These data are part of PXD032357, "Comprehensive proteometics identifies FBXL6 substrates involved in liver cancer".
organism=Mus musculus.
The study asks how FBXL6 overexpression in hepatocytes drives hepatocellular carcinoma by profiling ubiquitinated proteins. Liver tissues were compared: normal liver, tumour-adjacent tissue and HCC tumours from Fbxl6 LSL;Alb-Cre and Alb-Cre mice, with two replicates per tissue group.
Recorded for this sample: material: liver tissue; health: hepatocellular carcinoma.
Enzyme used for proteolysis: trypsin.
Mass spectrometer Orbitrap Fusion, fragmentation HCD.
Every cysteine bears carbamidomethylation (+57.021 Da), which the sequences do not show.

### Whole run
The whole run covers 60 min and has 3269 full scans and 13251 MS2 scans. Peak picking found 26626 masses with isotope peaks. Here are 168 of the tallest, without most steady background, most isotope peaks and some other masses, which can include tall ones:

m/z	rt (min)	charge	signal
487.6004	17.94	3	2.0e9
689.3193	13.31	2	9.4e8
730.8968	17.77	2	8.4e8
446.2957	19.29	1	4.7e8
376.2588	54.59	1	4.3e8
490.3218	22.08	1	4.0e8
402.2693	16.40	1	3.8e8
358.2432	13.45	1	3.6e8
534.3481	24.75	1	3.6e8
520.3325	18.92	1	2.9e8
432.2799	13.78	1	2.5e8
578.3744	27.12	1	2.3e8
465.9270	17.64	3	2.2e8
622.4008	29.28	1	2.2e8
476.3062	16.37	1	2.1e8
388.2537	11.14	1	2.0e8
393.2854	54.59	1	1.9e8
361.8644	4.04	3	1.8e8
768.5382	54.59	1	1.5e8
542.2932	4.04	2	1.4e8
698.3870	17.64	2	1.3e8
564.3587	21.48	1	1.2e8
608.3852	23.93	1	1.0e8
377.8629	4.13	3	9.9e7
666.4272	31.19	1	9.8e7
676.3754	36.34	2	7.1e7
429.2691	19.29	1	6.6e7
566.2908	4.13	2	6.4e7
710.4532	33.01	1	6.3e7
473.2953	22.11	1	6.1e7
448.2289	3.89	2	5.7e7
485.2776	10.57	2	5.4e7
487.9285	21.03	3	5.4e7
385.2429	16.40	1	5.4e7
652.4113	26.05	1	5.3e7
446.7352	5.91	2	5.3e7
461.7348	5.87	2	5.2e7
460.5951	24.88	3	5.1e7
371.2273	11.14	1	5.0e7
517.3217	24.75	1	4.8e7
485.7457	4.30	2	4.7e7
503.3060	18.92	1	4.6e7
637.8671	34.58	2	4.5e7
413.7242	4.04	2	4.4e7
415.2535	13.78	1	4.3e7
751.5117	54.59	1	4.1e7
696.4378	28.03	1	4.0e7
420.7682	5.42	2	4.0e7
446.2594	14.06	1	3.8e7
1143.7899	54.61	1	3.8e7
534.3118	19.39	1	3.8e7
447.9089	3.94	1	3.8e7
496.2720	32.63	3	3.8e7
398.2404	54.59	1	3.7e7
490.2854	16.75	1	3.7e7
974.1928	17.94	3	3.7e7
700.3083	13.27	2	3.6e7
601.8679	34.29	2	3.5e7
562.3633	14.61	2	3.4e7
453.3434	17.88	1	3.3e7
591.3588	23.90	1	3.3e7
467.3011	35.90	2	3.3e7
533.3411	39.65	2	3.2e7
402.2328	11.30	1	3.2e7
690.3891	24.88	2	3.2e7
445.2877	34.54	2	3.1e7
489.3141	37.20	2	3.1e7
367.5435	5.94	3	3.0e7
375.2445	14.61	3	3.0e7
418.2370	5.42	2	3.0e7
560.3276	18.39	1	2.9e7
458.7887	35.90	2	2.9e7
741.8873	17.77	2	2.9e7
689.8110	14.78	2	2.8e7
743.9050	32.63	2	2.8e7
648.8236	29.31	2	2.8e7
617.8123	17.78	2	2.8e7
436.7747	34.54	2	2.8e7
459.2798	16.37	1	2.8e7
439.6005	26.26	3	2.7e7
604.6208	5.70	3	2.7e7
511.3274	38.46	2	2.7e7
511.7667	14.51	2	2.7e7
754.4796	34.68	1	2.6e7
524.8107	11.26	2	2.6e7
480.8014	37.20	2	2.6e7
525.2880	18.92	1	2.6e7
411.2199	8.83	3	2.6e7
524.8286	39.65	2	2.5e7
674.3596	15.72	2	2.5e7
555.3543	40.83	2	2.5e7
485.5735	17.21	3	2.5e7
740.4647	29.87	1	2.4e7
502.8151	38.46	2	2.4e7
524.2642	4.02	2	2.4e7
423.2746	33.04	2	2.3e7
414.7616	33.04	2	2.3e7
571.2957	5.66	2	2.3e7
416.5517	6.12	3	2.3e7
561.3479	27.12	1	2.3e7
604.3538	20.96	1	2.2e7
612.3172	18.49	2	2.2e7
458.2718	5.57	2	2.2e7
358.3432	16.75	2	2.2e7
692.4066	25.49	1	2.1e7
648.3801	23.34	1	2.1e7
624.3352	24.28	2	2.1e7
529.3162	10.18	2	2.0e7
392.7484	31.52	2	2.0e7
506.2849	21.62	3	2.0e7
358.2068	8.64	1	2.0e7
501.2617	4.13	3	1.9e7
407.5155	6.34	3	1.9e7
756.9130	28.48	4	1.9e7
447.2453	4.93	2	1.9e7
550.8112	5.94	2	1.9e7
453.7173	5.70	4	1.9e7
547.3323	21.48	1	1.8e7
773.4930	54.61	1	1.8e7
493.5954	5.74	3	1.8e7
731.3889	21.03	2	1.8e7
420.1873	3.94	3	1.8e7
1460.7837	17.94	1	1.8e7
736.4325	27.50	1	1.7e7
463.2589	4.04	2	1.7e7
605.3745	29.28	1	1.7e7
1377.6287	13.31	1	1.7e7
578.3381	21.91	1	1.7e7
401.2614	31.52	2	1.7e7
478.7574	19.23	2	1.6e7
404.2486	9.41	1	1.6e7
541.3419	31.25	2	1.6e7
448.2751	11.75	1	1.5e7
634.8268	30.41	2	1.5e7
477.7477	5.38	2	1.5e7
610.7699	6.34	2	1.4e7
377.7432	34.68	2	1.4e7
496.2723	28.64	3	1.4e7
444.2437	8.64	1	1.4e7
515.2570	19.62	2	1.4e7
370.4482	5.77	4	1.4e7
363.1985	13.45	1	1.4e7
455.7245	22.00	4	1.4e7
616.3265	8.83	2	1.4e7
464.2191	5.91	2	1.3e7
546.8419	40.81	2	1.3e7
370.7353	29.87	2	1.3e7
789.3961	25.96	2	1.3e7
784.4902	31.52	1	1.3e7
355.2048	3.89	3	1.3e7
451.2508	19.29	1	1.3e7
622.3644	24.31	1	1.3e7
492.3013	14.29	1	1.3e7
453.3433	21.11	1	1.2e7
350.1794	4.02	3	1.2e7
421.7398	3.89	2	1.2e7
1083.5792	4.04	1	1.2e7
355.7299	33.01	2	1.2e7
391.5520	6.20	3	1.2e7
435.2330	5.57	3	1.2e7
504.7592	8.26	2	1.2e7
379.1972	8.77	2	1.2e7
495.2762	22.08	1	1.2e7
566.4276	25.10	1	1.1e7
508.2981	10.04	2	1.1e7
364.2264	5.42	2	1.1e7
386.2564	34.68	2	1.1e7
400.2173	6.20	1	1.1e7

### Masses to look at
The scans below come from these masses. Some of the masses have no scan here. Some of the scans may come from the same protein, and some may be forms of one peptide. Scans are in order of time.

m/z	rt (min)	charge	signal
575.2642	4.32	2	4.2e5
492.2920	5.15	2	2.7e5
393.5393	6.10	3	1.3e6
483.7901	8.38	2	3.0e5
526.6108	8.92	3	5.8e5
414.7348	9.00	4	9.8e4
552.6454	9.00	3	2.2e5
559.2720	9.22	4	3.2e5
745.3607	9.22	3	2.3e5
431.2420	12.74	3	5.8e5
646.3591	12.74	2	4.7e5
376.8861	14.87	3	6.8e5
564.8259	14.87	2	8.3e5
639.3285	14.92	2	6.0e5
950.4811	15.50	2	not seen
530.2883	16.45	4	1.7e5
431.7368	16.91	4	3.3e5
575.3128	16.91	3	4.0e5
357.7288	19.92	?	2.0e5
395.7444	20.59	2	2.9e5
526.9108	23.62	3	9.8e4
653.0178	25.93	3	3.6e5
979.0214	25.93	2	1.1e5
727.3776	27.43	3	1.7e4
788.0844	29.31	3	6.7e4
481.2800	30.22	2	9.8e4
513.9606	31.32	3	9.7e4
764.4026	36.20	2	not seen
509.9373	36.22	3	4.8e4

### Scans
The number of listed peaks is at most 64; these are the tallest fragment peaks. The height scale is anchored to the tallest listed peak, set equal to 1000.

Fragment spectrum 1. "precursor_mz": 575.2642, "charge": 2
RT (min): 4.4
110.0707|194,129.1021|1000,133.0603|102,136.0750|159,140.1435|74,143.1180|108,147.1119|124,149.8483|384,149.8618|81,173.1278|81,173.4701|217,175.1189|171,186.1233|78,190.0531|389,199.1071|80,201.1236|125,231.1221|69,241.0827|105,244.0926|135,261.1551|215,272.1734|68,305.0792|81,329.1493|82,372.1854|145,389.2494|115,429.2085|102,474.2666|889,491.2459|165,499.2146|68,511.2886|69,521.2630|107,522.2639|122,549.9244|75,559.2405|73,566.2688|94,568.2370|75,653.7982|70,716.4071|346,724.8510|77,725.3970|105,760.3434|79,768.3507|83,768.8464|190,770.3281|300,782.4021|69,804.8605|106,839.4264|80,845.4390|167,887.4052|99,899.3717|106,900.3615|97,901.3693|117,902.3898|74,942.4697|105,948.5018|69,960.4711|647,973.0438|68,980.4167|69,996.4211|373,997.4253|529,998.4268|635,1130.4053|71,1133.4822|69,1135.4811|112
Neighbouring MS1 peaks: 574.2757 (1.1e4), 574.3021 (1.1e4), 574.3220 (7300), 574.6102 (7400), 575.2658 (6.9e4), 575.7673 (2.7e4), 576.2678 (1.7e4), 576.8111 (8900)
Candidate: [+42.0106]-M[+15.9949]DEK[+114.0429]PTTR
Posterior probability: 0.99
Peak annotations:
175.1189,y1
474.2666,y4
716.4071,y5
845.4390,y6
960.4711,y7
190.0531,b1
305.0792,b2
942.4697,y7-H2O
241.0827,b2-CH4SO

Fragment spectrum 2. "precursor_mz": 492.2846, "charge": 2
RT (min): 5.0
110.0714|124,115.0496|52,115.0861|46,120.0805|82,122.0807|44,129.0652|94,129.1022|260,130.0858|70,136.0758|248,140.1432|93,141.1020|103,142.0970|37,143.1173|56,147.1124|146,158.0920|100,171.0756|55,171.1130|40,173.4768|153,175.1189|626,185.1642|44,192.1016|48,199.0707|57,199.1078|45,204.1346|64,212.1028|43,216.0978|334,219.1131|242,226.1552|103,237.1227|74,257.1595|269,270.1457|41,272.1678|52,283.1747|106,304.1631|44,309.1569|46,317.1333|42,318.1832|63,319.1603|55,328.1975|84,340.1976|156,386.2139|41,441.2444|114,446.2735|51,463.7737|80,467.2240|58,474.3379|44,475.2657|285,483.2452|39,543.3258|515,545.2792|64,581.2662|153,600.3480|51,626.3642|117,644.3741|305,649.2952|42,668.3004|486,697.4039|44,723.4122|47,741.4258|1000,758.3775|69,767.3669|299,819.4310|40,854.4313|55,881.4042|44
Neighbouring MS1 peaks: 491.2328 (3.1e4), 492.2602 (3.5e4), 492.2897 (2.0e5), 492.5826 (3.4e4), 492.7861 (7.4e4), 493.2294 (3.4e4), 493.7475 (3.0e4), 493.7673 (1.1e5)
Candidate: K[+114.0429]PTPGLTR
Posterior probability: 0.99
Peak annotations:
175.1189,y1
446.2735,y4
543.3258,y5
272.1678,y5++
644.3741,y6
741.4258,y7
340.1976,b2
441.2444,b3
158.0920,y1-NH3
626.3642,y6-H2O
723.4122,y7-H2O

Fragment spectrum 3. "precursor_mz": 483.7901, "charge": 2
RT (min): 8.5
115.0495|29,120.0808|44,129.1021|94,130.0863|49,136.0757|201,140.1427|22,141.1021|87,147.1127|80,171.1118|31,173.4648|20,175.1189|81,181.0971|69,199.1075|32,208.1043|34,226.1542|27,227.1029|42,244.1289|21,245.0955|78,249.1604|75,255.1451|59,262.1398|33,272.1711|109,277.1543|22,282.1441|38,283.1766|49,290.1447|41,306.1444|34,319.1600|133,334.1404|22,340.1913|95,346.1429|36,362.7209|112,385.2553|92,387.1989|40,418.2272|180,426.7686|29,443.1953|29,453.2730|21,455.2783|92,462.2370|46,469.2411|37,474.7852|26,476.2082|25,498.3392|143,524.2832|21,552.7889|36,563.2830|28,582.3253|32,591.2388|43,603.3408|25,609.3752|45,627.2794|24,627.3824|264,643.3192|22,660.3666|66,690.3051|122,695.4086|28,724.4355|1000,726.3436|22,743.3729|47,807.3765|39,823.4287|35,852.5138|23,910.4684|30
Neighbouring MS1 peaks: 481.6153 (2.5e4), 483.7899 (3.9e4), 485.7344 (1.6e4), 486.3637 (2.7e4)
Candidate: K[+114.0429]PEIIPR
Posterior probability: 0.99
Peak annotations:
175.1189,y1
272.1711,y2
385.2553,y3
498.3392,y4
627.3824,y5
724.4355,y6
362.7209,y6++
469.2411,b3
582.3253,b4
695.4086,b5
255.1451,y2-NH3
609.3752,y5-H2O
474.7852,parent-H2O++
199.1075,internal-PE-CO
227.1029,internal-PE
453.2730,internal-PEII

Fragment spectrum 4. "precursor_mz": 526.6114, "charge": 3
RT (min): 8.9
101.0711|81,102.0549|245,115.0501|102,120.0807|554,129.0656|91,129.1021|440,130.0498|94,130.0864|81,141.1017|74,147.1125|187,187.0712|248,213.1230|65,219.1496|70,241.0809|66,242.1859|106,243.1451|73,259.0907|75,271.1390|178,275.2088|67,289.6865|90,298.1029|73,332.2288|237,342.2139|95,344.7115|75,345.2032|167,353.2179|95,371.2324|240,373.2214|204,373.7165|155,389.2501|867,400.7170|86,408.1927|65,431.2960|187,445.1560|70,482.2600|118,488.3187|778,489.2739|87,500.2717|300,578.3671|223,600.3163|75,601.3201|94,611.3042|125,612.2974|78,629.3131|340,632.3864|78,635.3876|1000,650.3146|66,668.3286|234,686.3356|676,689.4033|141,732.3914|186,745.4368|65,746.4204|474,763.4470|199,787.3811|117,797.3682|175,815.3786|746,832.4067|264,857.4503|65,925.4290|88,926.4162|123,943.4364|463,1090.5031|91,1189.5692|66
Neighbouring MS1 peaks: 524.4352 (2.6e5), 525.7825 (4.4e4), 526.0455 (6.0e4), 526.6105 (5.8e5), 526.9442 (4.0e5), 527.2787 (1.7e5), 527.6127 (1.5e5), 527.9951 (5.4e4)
Candidate: KLEEEGEQFVK[+114.0429]K
Posterior probability: 0.99
Peak annotations:
147.1125,y1
389.2501,y2
488.3187,y3
635.3876,y4
763.4470,y5
242.1859,b2
371.2324,b3
500.2717,b4
629.3131,b5
686.3356,b6
815.3786,b7
408.1927,b7++
943.4364,b8
1090.5031,b9
1189.5692,b10
129.1021,y1-H2O
130.0864,y1-NH3
746.4204,y5-NH3
373.7165,y5-NH3++
353.2179,b3-H2O
482.2600,b4-H2O
611.3042,b5-H2O
668.3286,b6-H2O
797.3682,b7-H2O
925.4290,b8-H2O
926.4162,b8-NH3
601.3201,a5
787.3811,a7
187.0712,internal-EG
241.0809,internal-EE-H2O
259.0907,internal-EE
342.2139,internal-VK[+114.0429]
445.1560,internal-EEEG
101.0711,imm(Q)
102.0549,imm(E)
120.0807,imm(F)

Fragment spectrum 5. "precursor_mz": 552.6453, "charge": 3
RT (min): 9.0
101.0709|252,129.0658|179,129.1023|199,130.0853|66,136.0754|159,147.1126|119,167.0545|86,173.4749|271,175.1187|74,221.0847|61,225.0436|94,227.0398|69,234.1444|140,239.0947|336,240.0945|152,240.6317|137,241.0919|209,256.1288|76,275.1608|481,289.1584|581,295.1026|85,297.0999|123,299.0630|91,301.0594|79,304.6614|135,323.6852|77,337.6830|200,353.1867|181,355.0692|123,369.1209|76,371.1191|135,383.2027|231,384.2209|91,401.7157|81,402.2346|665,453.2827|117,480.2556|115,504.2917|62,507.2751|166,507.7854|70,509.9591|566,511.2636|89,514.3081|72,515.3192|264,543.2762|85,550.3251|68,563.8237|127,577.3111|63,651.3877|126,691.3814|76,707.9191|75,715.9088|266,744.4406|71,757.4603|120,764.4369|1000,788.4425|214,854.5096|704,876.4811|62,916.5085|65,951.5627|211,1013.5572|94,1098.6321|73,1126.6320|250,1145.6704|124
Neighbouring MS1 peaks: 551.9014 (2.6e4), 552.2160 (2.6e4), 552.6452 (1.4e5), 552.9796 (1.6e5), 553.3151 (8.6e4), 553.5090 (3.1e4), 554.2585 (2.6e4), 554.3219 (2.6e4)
Candidate: GAPERPPPPK[+114.0429]LPASK
Posterior probability: 0.99
Peak annotations:
147.1126,y1
234.1444,y2
402.2346,y4
515.3192,y5
757.4603,y6
854.5096,y7
951.5627,y8
1145.6704,y10
651.3877,y11++
715.9088,y12++
764.4369,y13++
509.9591,y13+++
129.0658,b2
511.2636,b5
304.6614,b6++
353.1867,b7++
401.7157,b8++
129.1023,y1-H2O
130.0853,y1-NH3
384.2209,y4-H2O
101.0709,a2
256.1288,internal-PAS
383.2027,internal-PER
453.2827,internal-PK[+114.0429]L
480.2556,internal-PERP
577.3111,internal-PERPP
744.4406,internal-PPPPK[+114.0429]L

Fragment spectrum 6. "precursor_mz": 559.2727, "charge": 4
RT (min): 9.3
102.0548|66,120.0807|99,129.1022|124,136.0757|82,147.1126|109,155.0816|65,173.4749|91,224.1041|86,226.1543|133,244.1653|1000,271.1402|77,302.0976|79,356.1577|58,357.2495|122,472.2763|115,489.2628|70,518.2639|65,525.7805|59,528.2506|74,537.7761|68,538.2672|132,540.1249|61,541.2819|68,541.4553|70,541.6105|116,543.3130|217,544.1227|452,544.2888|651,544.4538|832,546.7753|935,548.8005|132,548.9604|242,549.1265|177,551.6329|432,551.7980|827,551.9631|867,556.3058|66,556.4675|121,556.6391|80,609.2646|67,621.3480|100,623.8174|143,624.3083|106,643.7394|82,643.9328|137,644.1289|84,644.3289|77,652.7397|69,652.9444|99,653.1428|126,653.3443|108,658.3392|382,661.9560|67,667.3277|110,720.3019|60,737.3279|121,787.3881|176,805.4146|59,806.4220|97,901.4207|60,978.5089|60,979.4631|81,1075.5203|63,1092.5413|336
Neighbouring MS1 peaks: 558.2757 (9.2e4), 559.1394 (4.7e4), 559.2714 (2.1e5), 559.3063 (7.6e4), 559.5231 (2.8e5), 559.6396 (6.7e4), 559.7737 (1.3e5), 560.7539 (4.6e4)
Candidate: IK[+114.0429]QHLENDPGSNEDADIPK
Posterior probability: 0.99
Peak annotations:
147.1126,y1
244.1653,y2
357.2495,y3
472.2763,y4
543.3130,y5
658.3392,y6
787.3881,y7
901.4207,y8
621.3480,b4
489.2628,b7++
1092.5413,b8
546.7753,b8++
623.8174,b10++
667.3277,b11++
129.1022,y1-H2O
226.1543,y2-H2O
1075.5203,b8-NH3
538.2672,b8-NH3++
302.0976,internal-DAD
356.1577,internal-PGSN
102.0548,imm(E)

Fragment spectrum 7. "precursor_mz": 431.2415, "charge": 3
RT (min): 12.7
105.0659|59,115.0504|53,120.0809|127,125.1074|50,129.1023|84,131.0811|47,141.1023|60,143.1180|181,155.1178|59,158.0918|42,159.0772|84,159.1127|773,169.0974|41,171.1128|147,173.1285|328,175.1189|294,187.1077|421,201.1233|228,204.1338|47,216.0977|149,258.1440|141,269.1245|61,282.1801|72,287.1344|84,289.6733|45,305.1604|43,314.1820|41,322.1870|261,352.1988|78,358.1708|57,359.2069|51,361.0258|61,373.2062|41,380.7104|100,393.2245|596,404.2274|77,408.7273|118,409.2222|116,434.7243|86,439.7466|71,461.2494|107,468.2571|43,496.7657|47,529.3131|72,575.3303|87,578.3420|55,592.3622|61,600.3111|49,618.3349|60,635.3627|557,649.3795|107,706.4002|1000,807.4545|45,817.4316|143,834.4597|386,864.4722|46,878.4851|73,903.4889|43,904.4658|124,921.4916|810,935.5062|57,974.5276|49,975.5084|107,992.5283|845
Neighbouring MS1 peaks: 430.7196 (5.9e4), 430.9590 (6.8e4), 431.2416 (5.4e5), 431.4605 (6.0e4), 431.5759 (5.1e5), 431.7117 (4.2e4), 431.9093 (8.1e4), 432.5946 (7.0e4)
Candidate: LSVASQAK[+114.0429]AFR
Posterior probability: 0.99
Peak annotations:
175.1189,y1
322.1870,y2
393.2245,y3
635.3627,y4
706.4002,y5
834.4597,y6
921.4916,y7
461.2494,y7++
992.5283,y8
496.7657,y8++
201.1233,b2
158.0918,y1-NH3
305.1604,y2-NH3
618.3349,y4-NH3
817.4316,y6-NH3
409.2222,y6-NH3++
904.4658,y7-NH3
975.5084,y8-NH3
282.1801,b3-H2O
173.1285,a2
131.0811,internal-AS-CO
143.1180,internal-VA-CO
159.0772,internal-AS
159.1127,internal-SV-CO
169.0974,internal-SV-H2O
171.1128,internal-VA
187.1077,internal-SV
216.0977,internal-SQ
258.1440,internal-SVA
269.1245,internal-ASQ-H2O
287.1344,internal-ASQ
314.1820,internal-AK[+114.0429]
358.1708,internal-ASQA
120.0809,imm(F)

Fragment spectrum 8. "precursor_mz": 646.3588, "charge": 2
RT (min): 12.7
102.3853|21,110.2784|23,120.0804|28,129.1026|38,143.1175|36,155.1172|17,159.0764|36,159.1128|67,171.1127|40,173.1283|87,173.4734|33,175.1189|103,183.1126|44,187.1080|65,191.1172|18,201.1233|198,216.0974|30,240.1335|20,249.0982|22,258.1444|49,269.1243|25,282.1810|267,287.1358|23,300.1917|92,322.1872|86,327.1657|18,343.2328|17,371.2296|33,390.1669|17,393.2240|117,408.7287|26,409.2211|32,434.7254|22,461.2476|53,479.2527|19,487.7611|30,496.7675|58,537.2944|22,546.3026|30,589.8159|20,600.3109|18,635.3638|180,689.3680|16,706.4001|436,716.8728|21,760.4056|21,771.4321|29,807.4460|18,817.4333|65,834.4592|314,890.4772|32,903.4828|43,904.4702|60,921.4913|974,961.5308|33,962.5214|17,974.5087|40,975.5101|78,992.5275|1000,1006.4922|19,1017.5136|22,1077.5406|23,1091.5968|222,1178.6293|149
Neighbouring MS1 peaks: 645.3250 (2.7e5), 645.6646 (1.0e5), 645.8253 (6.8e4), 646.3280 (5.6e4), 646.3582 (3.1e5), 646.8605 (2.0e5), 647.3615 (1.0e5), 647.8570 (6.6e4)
Same neutral mass as scan 7, in a different charge state and at about the same time. The peaks in common include scan 7's y3, y4, y5, y6, y7, y7++, y8 and y8++.
Candidate: LSVASQAK[+114.0429]AFR
Posterior probability: 0.99
Peak annotations:
175.1189,y1
322.1872,y2
393.2240,y3
635.3638,y4
706.4001,y5
834.4592,y6
921.4913,y7
461.2476,y7++
992.5275,y8
496.7675,y8++
1091.5968,y9
546.3026,y9++
1178.6293,y10
589.8159,y10++
201.1233,b2
300.1917,b3
371.2296,b4
689.3680,y5-NH3
817.4333,y6-NH3
409.2211,y6-NH3++
903.4828,y7-H2O
904.4702,y7-NH3
974.5087,y8-H2O
975.5101,y8-NH3
487.7611,y8-H2O++
537.2944,y9-H2O++
183.1126,b2-H2O
282.1810,b3-H2O
173.1283,a2
343.2328,a4
143.1175,internal-VA-CO
159.0764,internal-AS
159.1128,internal-SV-CO
171.1127,internal-VA
187.1080,internal-SV
216.0974,internal-SQ
240.1335,internal-SVA-H2O
258.1444,internal-SVA
269.1243,internal-ASQ-H2O
287.1358,internal-ASQ
120.0804,imm(F)

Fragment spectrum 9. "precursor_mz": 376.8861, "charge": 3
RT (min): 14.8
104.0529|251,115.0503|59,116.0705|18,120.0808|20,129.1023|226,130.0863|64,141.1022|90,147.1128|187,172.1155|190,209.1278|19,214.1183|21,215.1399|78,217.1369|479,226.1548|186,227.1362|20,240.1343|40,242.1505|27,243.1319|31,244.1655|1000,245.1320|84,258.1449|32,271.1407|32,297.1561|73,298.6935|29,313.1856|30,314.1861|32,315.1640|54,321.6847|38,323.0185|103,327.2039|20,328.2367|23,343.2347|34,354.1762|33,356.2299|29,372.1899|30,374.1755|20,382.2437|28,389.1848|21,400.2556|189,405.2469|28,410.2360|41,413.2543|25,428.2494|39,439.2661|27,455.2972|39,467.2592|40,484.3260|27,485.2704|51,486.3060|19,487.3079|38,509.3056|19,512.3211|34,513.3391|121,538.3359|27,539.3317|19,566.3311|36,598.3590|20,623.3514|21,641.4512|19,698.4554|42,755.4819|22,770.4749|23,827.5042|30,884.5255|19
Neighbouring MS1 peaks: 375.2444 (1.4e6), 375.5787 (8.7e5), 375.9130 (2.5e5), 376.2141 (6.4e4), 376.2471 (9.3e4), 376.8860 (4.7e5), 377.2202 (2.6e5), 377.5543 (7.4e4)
Candidate: MLEK[+114.0429]LGVPK
Posterior probability: 0.99
Peak annotations:
147.1128,y1
244.1655,y2
343.2347,y3
400.2556,y4
513.3391,y5
755.4819,y6
884.5255,y7
245.1320,b2
374.1755,b3
129.1023,y1-H2O
130.0863,y1-NH3
226.1548,y2-H2O
227.1362,y2-NH3
382.2437,y4-H2O
217.1369,a2
215.1399,internal-LE-CO
243.1319,internal-LE
328.2367,internal-K[+114.0429]L-CO
354.1762,internal-EK[+114.0429]-H2O
356.2299,internal-K[+114.0429]L
372.1899,internal-EK[+114.0429]
413.2543,internal-K[+114.0429]LG
467.2592,internal-LEK[+114.0429]-H2O
485.2704,internal-LEK[+114.0429]
512.3211,internal-K[+114.0429]LGV
598.3590,internal-LEK[+114.0429]L
104.0529,imm(M)

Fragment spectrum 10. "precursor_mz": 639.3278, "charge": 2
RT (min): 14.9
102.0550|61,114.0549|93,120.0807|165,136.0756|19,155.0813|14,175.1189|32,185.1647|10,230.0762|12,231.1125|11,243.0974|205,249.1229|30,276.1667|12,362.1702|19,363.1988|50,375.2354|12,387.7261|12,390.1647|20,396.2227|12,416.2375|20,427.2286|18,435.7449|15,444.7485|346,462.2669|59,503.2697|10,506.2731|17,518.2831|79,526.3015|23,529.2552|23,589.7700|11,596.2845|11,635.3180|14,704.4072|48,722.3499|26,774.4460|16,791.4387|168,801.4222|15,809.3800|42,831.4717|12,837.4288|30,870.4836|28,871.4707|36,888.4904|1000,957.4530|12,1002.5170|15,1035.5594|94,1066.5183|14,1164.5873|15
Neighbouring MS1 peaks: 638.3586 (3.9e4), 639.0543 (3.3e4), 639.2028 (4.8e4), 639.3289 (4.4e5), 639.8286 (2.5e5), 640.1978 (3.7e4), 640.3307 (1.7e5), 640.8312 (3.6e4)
Candidate: [+42.0106]-AEFPSK[+114.0429]VSTR
Posterior probability: 0.99
Peak annotations:
175.1189,y1
276.1667,y2
363.1988,y3
462.2669,y4
704.4072,y5
791.4387,y6
396.2227,y6++
888.4904,y7
444.7485,y7++
1035.5594,y8
518.2831,y8++
114.0549,b1
243.0974,b2
390.1647,b3
870.4836,y7-H2O
871.4707,y7-NH3
435.7449,y7-H2O++
362.1702,a3
427.2286,internal-PSK[+114.0429]
526.3015,internal-PSK[+114.0429]V
102.0550,imm(E)
120.0807,imm(F)

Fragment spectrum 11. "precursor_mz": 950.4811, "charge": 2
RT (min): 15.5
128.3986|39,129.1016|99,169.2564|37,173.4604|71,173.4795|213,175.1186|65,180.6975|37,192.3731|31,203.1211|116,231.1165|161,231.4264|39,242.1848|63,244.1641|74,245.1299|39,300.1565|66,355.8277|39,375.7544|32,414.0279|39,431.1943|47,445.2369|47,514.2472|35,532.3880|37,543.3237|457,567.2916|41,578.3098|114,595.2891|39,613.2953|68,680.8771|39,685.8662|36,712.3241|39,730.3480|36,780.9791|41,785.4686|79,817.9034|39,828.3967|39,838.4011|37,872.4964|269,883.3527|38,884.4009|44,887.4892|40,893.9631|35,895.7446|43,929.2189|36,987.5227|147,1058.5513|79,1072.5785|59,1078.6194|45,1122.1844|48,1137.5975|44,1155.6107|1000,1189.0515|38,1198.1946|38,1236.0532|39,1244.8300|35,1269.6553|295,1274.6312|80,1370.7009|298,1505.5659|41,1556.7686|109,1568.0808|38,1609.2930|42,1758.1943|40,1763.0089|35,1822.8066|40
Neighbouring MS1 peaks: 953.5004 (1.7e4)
Candidate: VMLGETNPADSK[+114.0429]PGTIR
Posterior probability: 0.99
Peak annotations:
175.1186,y1
543.3237,y5
785.4686,y6
872.4964,y7
987.5227,y8
1058.5513,y9
1155.6107,y10
578.3098,y10++
1269.6553,y11
1370.7009,y12
1556.7686,y14
231.1165,b2
1137.5975,y10-H2O
613.2953,b6-H2O
203.1211,a2
245.1299,internal-ML
300.1565,internal-LGE
431.1943,internal-MLGE

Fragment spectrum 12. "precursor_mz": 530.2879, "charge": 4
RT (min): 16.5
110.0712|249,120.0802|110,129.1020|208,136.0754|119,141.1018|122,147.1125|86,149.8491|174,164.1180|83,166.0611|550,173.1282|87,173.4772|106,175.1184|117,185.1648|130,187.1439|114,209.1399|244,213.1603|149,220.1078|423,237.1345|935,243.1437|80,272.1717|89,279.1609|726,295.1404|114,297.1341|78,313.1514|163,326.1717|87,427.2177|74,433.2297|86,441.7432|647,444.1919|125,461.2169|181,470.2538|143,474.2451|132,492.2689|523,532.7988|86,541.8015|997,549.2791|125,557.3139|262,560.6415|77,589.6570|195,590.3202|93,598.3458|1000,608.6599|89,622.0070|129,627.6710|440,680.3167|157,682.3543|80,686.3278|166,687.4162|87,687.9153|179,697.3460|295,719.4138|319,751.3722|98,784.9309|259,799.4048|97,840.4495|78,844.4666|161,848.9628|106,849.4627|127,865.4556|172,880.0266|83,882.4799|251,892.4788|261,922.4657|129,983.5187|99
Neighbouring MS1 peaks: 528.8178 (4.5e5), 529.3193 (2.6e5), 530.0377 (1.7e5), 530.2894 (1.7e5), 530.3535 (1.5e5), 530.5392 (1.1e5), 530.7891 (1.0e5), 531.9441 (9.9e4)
Candidate: VHPSQMK[+114.0429]IVTPLDERPR isolated at M+1
Posterior probability: 0.99
Peak annotations:
175.1184,y1
272.1717,y2
557.3139,y4
279.1609,y4++
882.4799,y7
441.7432,y7++
983.5187,y8
492.2689,y8++
541.8015,y9++
598.3458,y10++
719.4138,y11++
784.9309,y12++
848.9628,y13++
892.4788,y14++
627.6710,y15+++
237.1345,b2
549.2791,b5
680.3167,b6
922.4657,b7
865.4556,y7-NH3
433.2297,y7-NH3++
532.7988,y9-H2O++
840.4495,y13-NH3++
209.1399,a2
185.1648,internal-IV-CO
213.1603,internal-IV
295.1404,internal-PSQ-H2O
313.1514,internal-PSQ
326.1717,internal-PLD
427.2177,internal-TPLD
444.1919,internal-PSQM
686.3278,internal-PSQMK[+114.0429]
110.0712,imm(H)
849.4627,y13++ M+1

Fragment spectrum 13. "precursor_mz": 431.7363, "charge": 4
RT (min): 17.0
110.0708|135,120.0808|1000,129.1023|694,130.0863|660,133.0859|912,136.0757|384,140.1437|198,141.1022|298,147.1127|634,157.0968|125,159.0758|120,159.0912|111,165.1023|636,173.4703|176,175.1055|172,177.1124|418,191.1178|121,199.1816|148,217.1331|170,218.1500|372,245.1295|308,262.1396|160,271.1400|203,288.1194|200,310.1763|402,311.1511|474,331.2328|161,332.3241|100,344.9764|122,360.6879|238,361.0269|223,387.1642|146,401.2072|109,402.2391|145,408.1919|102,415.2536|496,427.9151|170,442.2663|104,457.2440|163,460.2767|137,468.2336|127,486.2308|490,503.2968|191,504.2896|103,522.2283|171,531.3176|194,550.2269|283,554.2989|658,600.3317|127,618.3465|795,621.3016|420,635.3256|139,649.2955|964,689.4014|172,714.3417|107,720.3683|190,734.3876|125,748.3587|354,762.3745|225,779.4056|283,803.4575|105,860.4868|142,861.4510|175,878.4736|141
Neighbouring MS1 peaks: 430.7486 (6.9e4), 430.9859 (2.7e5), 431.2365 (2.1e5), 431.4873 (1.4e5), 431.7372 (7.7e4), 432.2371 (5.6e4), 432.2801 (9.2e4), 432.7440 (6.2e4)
Candidate: TTPTDK[+114.0429]HIEVLIDK
Posterior probability: 0.90
Peak annotations:
147.1127,y1
262.1396,y2
415.2536,y7++
401.2072,b4
129.1023,y1-H2O
130.0863,y1-NH3
175.1055,a2
110.0708,imm(H)

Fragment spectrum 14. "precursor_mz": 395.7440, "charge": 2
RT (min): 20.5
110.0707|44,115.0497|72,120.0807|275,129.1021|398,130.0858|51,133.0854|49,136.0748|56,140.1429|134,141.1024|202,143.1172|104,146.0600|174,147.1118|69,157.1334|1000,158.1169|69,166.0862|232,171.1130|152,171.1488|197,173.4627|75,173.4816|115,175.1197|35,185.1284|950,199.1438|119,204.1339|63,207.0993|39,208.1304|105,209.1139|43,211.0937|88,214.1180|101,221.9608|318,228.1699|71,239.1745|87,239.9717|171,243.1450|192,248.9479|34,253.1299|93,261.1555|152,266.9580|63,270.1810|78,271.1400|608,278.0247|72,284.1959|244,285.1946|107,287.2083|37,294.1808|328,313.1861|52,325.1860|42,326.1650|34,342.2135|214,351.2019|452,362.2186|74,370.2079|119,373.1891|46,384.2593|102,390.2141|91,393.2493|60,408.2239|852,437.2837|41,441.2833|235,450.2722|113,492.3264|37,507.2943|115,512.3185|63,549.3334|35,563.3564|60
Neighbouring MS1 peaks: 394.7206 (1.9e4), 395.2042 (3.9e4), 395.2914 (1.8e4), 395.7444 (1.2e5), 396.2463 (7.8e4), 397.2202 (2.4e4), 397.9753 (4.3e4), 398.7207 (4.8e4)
Candidate: GLIVFNK
Posterior probability: 0.30
Runners-up: GILVFNK (confidence 0.30); GIIVFNK (confidence 0.30)
Mass alone cannot separate the I and L versions.
Peak annotations, taking the likeliest candidate:
147.1118,y1
261.1555,y2
408.2239,y3
507.2943,y4
171.1130,b2
284.1959,b3
129.1021,y1-H2O
130.0858,y1-NH3
243.1450,y2-H2O
390.2141,y3-H2O
512.3185,b5-H2O
143.1172,a2
120.0807,imm(F)

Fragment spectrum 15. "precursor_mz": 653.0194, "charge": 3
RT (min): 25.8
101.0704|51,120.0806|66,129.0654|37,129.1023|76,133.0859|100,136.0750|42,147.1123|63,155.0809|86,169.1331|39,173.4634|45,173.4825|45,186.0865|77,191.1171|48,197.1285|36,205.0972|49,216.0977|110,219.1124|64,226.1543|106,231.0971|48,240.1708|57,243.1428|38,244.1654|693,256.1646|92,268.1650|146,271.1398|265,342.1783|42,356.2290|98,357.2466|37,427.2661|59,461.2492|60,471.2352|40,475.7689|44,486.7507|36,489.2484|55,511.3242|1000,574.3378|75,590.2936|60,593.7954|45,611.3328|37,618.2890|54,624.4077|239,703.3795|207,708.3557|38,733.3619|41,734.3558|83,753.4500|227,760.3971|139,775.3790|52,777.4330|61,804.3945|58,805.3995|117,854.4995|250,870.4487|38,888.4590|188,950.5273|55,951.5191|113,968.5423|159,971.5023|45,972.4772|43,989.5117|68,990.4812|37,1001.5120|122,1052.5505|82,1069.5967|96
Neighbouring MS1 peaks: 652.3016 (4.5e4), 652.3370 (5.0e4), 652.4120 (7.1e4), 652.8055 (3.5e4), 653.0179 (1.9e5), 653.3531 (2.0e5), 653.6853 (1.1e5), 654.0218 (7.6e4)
Candidate: IK[+114.0429]AFEGQTNTEIPGLPK
Posterior probability: 0.99
Peak annotations:
147.1123,y1
244.1654,y2
357.2466,y3
511.3242,y5
256.1646,y5++
624.4077,y6
753.4500,y7
854.4995,y8
968.5423,y9
1069.5967,y10
356.2290,b2
427.2661,b3
574.3378,b4
703.3795,b5
760.3971,b6
888.4590,b7
989.5117,b8
129.1023,y1-H2O
226.1543,y2-H2O
950.5273,y9-H2O
951.5191,y9-NH3
475.7689,y9-H2O++
1052.5505,y10-NH3
870.4487,b7-H2O
971.5023,b8-H2O
972.4772,b8-NH3
593.7954,b10-H2O++
155.0809,internal-PG
186.0865,internal-GQ
191.1171,internal-AF-CO
216.0977,internal-TN
219.1124,internal-AF
231.0971,internal-TE
268.1650,internal-IPG
461.2492,internal-K[+114.0429]AF
590.2936,internal-K[+114.0429]AFE
101.0704,imm(Q)
120.0806,imm(F)

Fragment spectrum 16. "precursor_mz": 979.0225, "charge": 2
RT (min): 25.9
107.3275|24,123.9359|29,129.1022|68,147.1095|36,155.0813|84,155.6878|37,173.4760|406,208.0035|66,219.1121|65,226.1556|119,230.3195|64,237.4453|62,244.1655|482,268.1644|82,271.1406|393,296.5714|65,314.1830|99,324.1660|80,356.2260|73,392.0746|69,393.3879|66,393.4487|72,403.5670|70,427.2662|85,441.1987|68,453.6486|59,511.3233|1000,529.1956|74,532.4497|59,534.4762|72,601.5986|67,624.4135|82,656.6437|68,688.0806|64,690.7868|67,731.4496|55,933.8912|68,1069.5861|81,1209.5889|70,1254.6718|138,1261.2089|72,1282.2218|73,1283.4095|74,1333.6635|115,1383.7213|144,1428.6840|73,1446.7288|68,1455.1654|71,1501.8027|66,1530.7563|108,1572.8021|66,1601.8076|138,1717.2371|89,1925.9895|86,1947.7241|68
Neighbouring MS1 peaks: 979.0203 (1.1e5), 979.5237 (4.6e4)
The same neutral mass as scan 15, in a different charge state and at about the same time. Shared peaks include that scan's b2, b3, y2, y5, y6 and y10.
Candidate: IK[+114.0429]AFEGQTNTEIPGLPK
Posterior probability: 0.99
Peak annotations:
244.1655,y2
511.3233,y5
624.4135,y6
1069.5861,y10
1254.6718,y12
1383.7213,y13
1530.7563,y14
1601.8076,y15
356.2260,b2
427.2662,b3
1333.6635,b11
1446.7288,b12
129.1022,y1-H2O
226.1556,y2-H2O
1428.6840,b12-H2O
155.0813,internal-PG
219.1121,internal-AF
268.1644,internal-IPG
314.1830,internal-K[+114.0429]A

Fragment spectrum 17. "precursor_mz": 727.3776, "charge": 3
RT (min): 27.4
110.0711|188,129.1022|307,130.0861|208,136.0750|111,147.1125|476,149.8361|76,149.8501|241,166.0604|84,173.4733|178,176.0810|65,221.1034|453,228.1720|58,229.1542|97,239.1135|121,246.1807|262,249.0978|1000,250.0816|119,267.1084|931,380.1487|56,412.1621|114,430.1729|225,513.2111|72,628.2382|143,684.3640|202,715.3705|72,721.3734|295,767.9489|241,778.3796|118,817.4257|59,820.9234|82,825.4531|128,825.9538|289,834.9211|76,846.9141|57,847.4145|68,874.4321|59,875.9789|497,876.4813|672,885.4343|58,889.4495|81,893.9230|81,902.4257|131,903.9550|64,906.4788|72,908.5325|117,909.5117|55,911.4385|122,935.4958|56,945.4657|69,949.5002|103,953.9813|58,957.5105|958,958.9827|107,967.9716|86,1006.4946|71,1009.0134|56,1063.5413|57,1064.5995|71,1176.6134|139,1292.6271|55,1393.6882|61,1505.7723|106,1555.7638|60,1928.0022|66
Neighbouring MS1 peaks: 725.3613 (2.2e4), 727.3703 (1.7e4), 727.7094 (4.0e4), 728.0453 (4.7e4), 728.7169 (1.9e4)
Candidate: EHYTDLK[+114.0429]DRPFFTGLVK
Posterior probability: 0.99
Peak annotations:
147.1125,y1
246.1807,y2
908.5325,y8
767.9489,y12++
825.4531,y13++
875.9789,y14++
957.5105,y15++
684.3640,y16+++
267.1084,b2
430.1729,b3
911.4385,b14++
967.9716,b15++
129.1022,y1-H2O
130.0861,y1-NH3
228.1720,y2-H2O
229.1542,y2-NH3
249.0978,b2-H2O
412.1621,b3-H2O
513.2111,b4-H2O
628.2382,b5-H2O
902.4257,b14-H2O++
958.9827,b15-H2O++
1009.0134,b16-NH3++
239.1135,a2
721.3734,parent-H2O+++
380.1487,internal-YTD
110.0711,imm(H)
136.0750,imm(Y)
876.4813,y14++ M+1

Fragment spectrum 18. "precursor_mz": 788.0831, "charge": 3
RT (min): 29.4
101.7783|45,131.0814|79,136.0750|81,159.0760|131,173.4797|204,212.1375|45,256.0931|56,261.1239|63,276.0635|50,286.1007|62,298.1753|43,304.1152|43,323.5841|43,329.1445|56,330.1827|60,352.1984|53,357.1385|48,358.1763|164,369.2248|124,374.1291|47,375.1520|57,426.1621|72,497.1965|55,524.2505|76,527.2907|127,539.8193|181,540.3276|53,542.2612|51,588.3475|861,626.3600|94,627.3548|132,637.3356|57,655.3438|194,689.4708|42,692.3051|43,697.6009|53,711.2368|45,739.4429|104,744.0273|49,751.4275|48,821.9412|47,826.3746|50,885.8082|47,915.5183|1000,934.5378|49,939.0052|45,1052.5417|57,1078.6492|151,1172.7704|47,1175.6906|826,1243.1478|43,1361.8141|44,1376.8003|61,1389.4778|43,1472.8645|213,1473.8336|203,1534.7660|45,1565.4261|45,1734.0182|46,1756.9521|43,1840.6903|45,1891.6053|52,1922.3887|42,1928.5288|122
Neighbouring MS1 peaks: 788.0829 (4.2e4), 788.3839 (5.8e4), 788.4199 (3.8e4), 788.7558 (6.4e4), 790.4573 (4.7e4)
Candidate: SASTDAPPYPSIPPK[+114.0429]LVSAPPR
Posterior probability: 0.90
Peak annotations:
369.2248,y3
527.2907,y5
626.3600,y6
739.4429,y7
1078.6492,y9
539.8193,y9++
1175.6906,y10
588.3475,y10++
1472.8645,y13
915.5183,y16++
159.0760,b2
352.1984,y3-NH3
329.1445,b4-H2O
131.0814,a2
261.1239,internal-PY
286.1007,internal-STD-H2O
298.1753,internal-PSI
304.1152,internal-STD
358.1763,internal-PPY
375.1520,internal-ASTD
542.2612,internal-PPYPS
655.3438,internal-PPYPSI
136.0750,imm(Y)

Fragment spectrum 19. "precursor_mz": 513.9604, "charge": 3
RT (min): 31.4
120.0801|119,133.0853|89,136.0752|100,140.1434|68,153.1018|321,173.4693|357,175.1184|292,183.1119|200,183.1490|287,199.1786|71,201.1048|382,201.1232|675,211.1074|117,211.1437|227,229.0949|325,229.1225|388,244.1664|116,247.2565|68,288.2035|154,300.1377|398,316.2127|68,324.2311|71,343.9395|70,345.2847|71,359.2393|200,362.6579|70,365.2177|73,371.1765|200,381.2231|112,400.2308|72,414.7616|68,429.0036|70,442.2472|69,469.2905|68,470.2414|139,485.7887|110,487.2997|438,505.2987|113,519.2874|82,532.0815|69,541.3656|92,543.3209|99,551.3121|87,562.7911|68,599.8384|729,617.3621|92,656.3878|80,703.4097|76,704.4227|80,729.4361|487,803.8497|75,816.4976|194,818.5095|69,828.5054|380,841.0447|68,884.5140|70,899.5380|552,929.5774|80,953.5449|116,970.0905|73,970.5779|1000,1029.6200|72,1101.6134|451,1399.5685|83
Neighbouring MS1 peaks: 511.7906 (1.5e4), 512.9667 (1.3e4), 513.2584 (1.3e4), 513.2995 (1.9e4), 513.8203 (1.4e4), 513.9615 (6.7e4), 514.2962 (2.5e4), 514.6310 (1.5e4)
Candidate: EVIPMAAVK[+114.0429]QALR
Posterior probability: 0.99
Peak annotations:
175.1184,y1
288.2035,y2
359.2393,y3
487.2997,y4
729.4361,y5
365.2177,y5++
828.5054,y6
414.7616,y6++
899.5380,y7
970.5779,y8
485.7887,y8++
1101.6134,y9
551.3121,y9++
599.8384,y10++
400.2308,y10+++
656.3878,y11++
229.1225,b2
469.2905,y4-H2O
953.5449,y8-NH3
211.1074,b2-H2O
201.1232,a2
183.1490,internal-IP-CO
211.1437,internal-IP
300.1377,internal-PMA
371.1765,internal-PMAA
470.2414,internal-PMAAV

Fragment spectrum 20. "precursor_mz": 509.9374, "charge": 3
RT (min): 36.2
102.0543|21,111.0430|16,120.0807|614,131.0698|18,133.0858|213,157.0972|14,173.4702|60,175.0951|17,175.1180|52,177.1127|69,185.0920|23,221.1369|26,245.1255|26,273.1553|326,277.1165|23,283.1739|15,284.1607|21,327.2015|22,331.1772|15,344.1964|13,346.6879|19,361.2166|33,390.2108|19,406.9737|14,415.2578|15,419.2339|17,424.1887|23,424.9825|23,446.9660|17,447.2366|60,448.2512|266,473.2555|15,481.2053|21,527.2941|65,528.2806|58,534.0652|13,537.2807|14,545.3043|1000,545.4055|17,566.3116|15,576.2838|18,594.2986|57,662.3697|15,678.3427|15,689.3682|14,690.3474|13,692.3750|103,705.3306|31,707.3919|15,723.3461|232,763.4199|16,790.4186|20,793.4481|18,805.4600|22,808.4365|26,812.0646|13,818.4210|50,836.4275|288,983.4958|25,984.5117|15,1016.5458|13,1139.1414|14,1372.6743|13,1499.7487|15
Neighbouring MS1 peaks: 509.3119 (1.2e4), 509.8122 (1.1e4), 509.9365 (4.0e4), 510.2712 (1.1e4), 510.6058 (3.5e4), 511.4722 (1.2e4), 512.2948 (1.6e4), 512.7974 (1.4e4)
Candidate: K[+114.0429]GFFELFPSVSR
Posterior probability: 0.99
Peak annotations:
175.1180,y1
361.2166,y3
448.2512,y4
545.3043,y5
273.1553,y5++
692.3750,y6
346.6879,y6++
805.4600,y7
447.2366,b3
594.2986,b4
723.3461,b5
836.4275,b6
983.4958,b7
245.1255,y2-NH3
344.1964,y3-NH3
527.2941,y5-H2O
528.2806,y5-NH3
576.2838,b4-H2O
705.3306,b5-H2O
818.4210,b6-H2O
419.2339,a3
566.3116,a4
808.4365,a6
157.0972,internal-PS-CO
185.0920,internal-PS
277.1165,internal-FE
284.1607,internal-PSV
424.1887,internal-FFE
481.2053,internal-GFFE
102.0543,imm(E)
120.0807,imm(F)

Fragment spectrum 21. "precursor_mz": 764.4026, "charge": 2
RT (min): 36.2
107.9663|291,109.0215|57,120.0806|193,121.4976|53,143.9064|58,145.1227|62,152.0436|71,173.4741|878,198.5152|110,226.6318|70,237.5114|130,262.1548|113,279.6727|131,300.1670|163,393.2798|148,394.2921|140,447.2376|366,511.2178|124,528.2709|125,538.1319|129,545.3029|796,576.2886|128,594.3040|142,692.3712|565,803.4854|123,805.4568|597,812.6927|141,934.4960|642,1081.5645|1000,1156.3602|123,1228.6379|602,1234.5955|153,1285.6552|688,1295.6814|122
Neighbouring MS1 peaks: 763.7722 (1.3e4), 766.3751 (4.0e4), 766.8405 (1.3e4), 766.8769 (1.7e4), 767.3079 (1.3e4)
The same neutral mass as scan 20, in a different charge state and at about the same time. Shared peaks include that scan's b3, b4, y5, y6 and y7.
Candidate: K[+114.0429]GFFELFPSVSR
Posterior probability: 0.99
Peak annotations:
262.1548,y2
545.3029,y5
692.3712,y6
805.4568,y7
934.4960,y8
1081.5645,y9
1228.6379,y10
1285.6552,y11
300.1670,b2
447.2376,b3
594.3040,b4
528.2709,y5-NH3
576.2886,b4-H2O
120.0806,imm(F)

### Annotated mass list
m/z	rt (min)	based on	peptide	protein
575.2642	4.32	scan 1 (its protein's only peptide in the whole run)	[+42.0106]-M[+15.9949]DEK[+114.0429]PTTR	Slc17a2 (rests on one peptide)
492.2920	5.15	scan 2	K[+114.0429]PTPGLTR	Sh3d19
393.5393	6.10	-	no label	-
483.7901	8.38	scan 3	K[+114.0429]PEIIPR	Sh3d19
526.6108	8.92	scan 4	KLEEEGEQFVK[+114.0429]K	Scp2
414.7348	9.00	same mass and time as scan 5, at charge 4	GAPERPPPPK[+114.0429]LPASK	Sh3d19
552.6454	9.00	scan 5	GAPERPPPPK[+114.0429]LPASK	Sh3d19
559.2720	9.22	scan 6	IK[+114.0429]QHLENDPGSNEDADIPK	Txnl1
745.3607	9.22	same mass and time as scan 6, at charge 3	IK[+114.0429]QHLENDPGSNEDADIPK	Txnl1
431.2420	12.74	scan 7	LSVASQAK[+114.0429]AFR	Sh3d19
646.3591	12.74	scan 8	LSVASQAK[+114.0429]AFR	Sh3d19
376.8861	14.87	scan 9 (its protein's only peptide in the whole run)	MLEK[+114.0429]LGVPK	Aif1 (rests on one peptide)
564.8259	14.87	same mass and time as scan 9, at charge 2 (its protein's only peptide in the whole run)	MLEK[+114.0429]LGVPK	Aif1 (rests on one peptide)
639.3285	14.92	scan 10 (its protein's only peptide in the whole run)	[+42.0106]-AEFPSK[+114.0429]VSTR	Pllp (rests on one peptide)
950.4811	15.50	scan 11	VMLGETNPADSK[+114.0429]PGTIR	Nme1nme2 (or a close relative)
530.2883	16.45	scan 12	VHPSQMK[+114.0429]IVTPLDERPR isolated at M+1	Sh3d19
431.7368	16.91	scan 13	TTPTDK[+114.0429]HIEVLIDK	Scp2
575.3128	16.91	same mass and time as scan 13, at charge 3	TTPTDK[+114.0429]HIEVLIDK	Scp2
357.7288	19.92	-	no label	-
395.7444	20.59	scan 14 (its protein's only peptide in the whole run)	GLIVFNK (I or L uncertain)	Adgrb1 (or a close relative) (rests on one peptide)
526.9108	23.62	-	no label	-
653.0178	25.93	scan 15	IK[+114.0429]AFEGQTNTEIPGLPK	Sh3d19
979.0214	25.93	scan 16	IK[+114.0429]AFEGQTNTEIPGLPK	Sh3d19
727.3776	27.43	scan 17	EHYTDLK[+114.0429]DRPFFTGLVK	Nme1nme2
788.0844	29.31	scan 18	SASTDAPPYPSIPPK[+114.0429]LVSAPPR	Sh3d19
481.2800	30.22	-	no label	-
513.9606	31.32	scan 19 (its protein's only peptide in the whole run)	EVIPMAAVK[+114.0429]QALR	Bcl2l1 (rests on one peptide)
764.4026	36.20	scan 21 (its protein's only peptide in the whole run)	K[+114.0429]GFFELFPSVSR	Dnpep (rests on one peptide)
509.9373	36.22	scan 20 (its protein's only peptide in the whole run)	K[+114.0429]GFFELFPSVSR	Dnpep (rests on one peptide)

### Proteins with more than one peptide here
- Scans 2, 3, 5, 7, 8, 12, 15, 16 and 18: 7 peptides of SH3 domain-containing protein 19 (Sh3d19, Q91X43). These scans cover residues 17-40, 106-113, 148-180, 341-355 and 463-479 of its 789 residues.
- Scans 4 and 13: 2 peptides of Sterol carrier protein 2 (Scp2, P32020). These scans cover residues 137-150 and 443-454 of its 547 residues.
- Scans 11 and 17: 2 peptides of Nucleoside diphosphate kinase (Nme1nme2, E9PZF0). These scans cover residues 50-66 and 89-105 of its 267 residues. 1 of the peptides could also come from a close relative.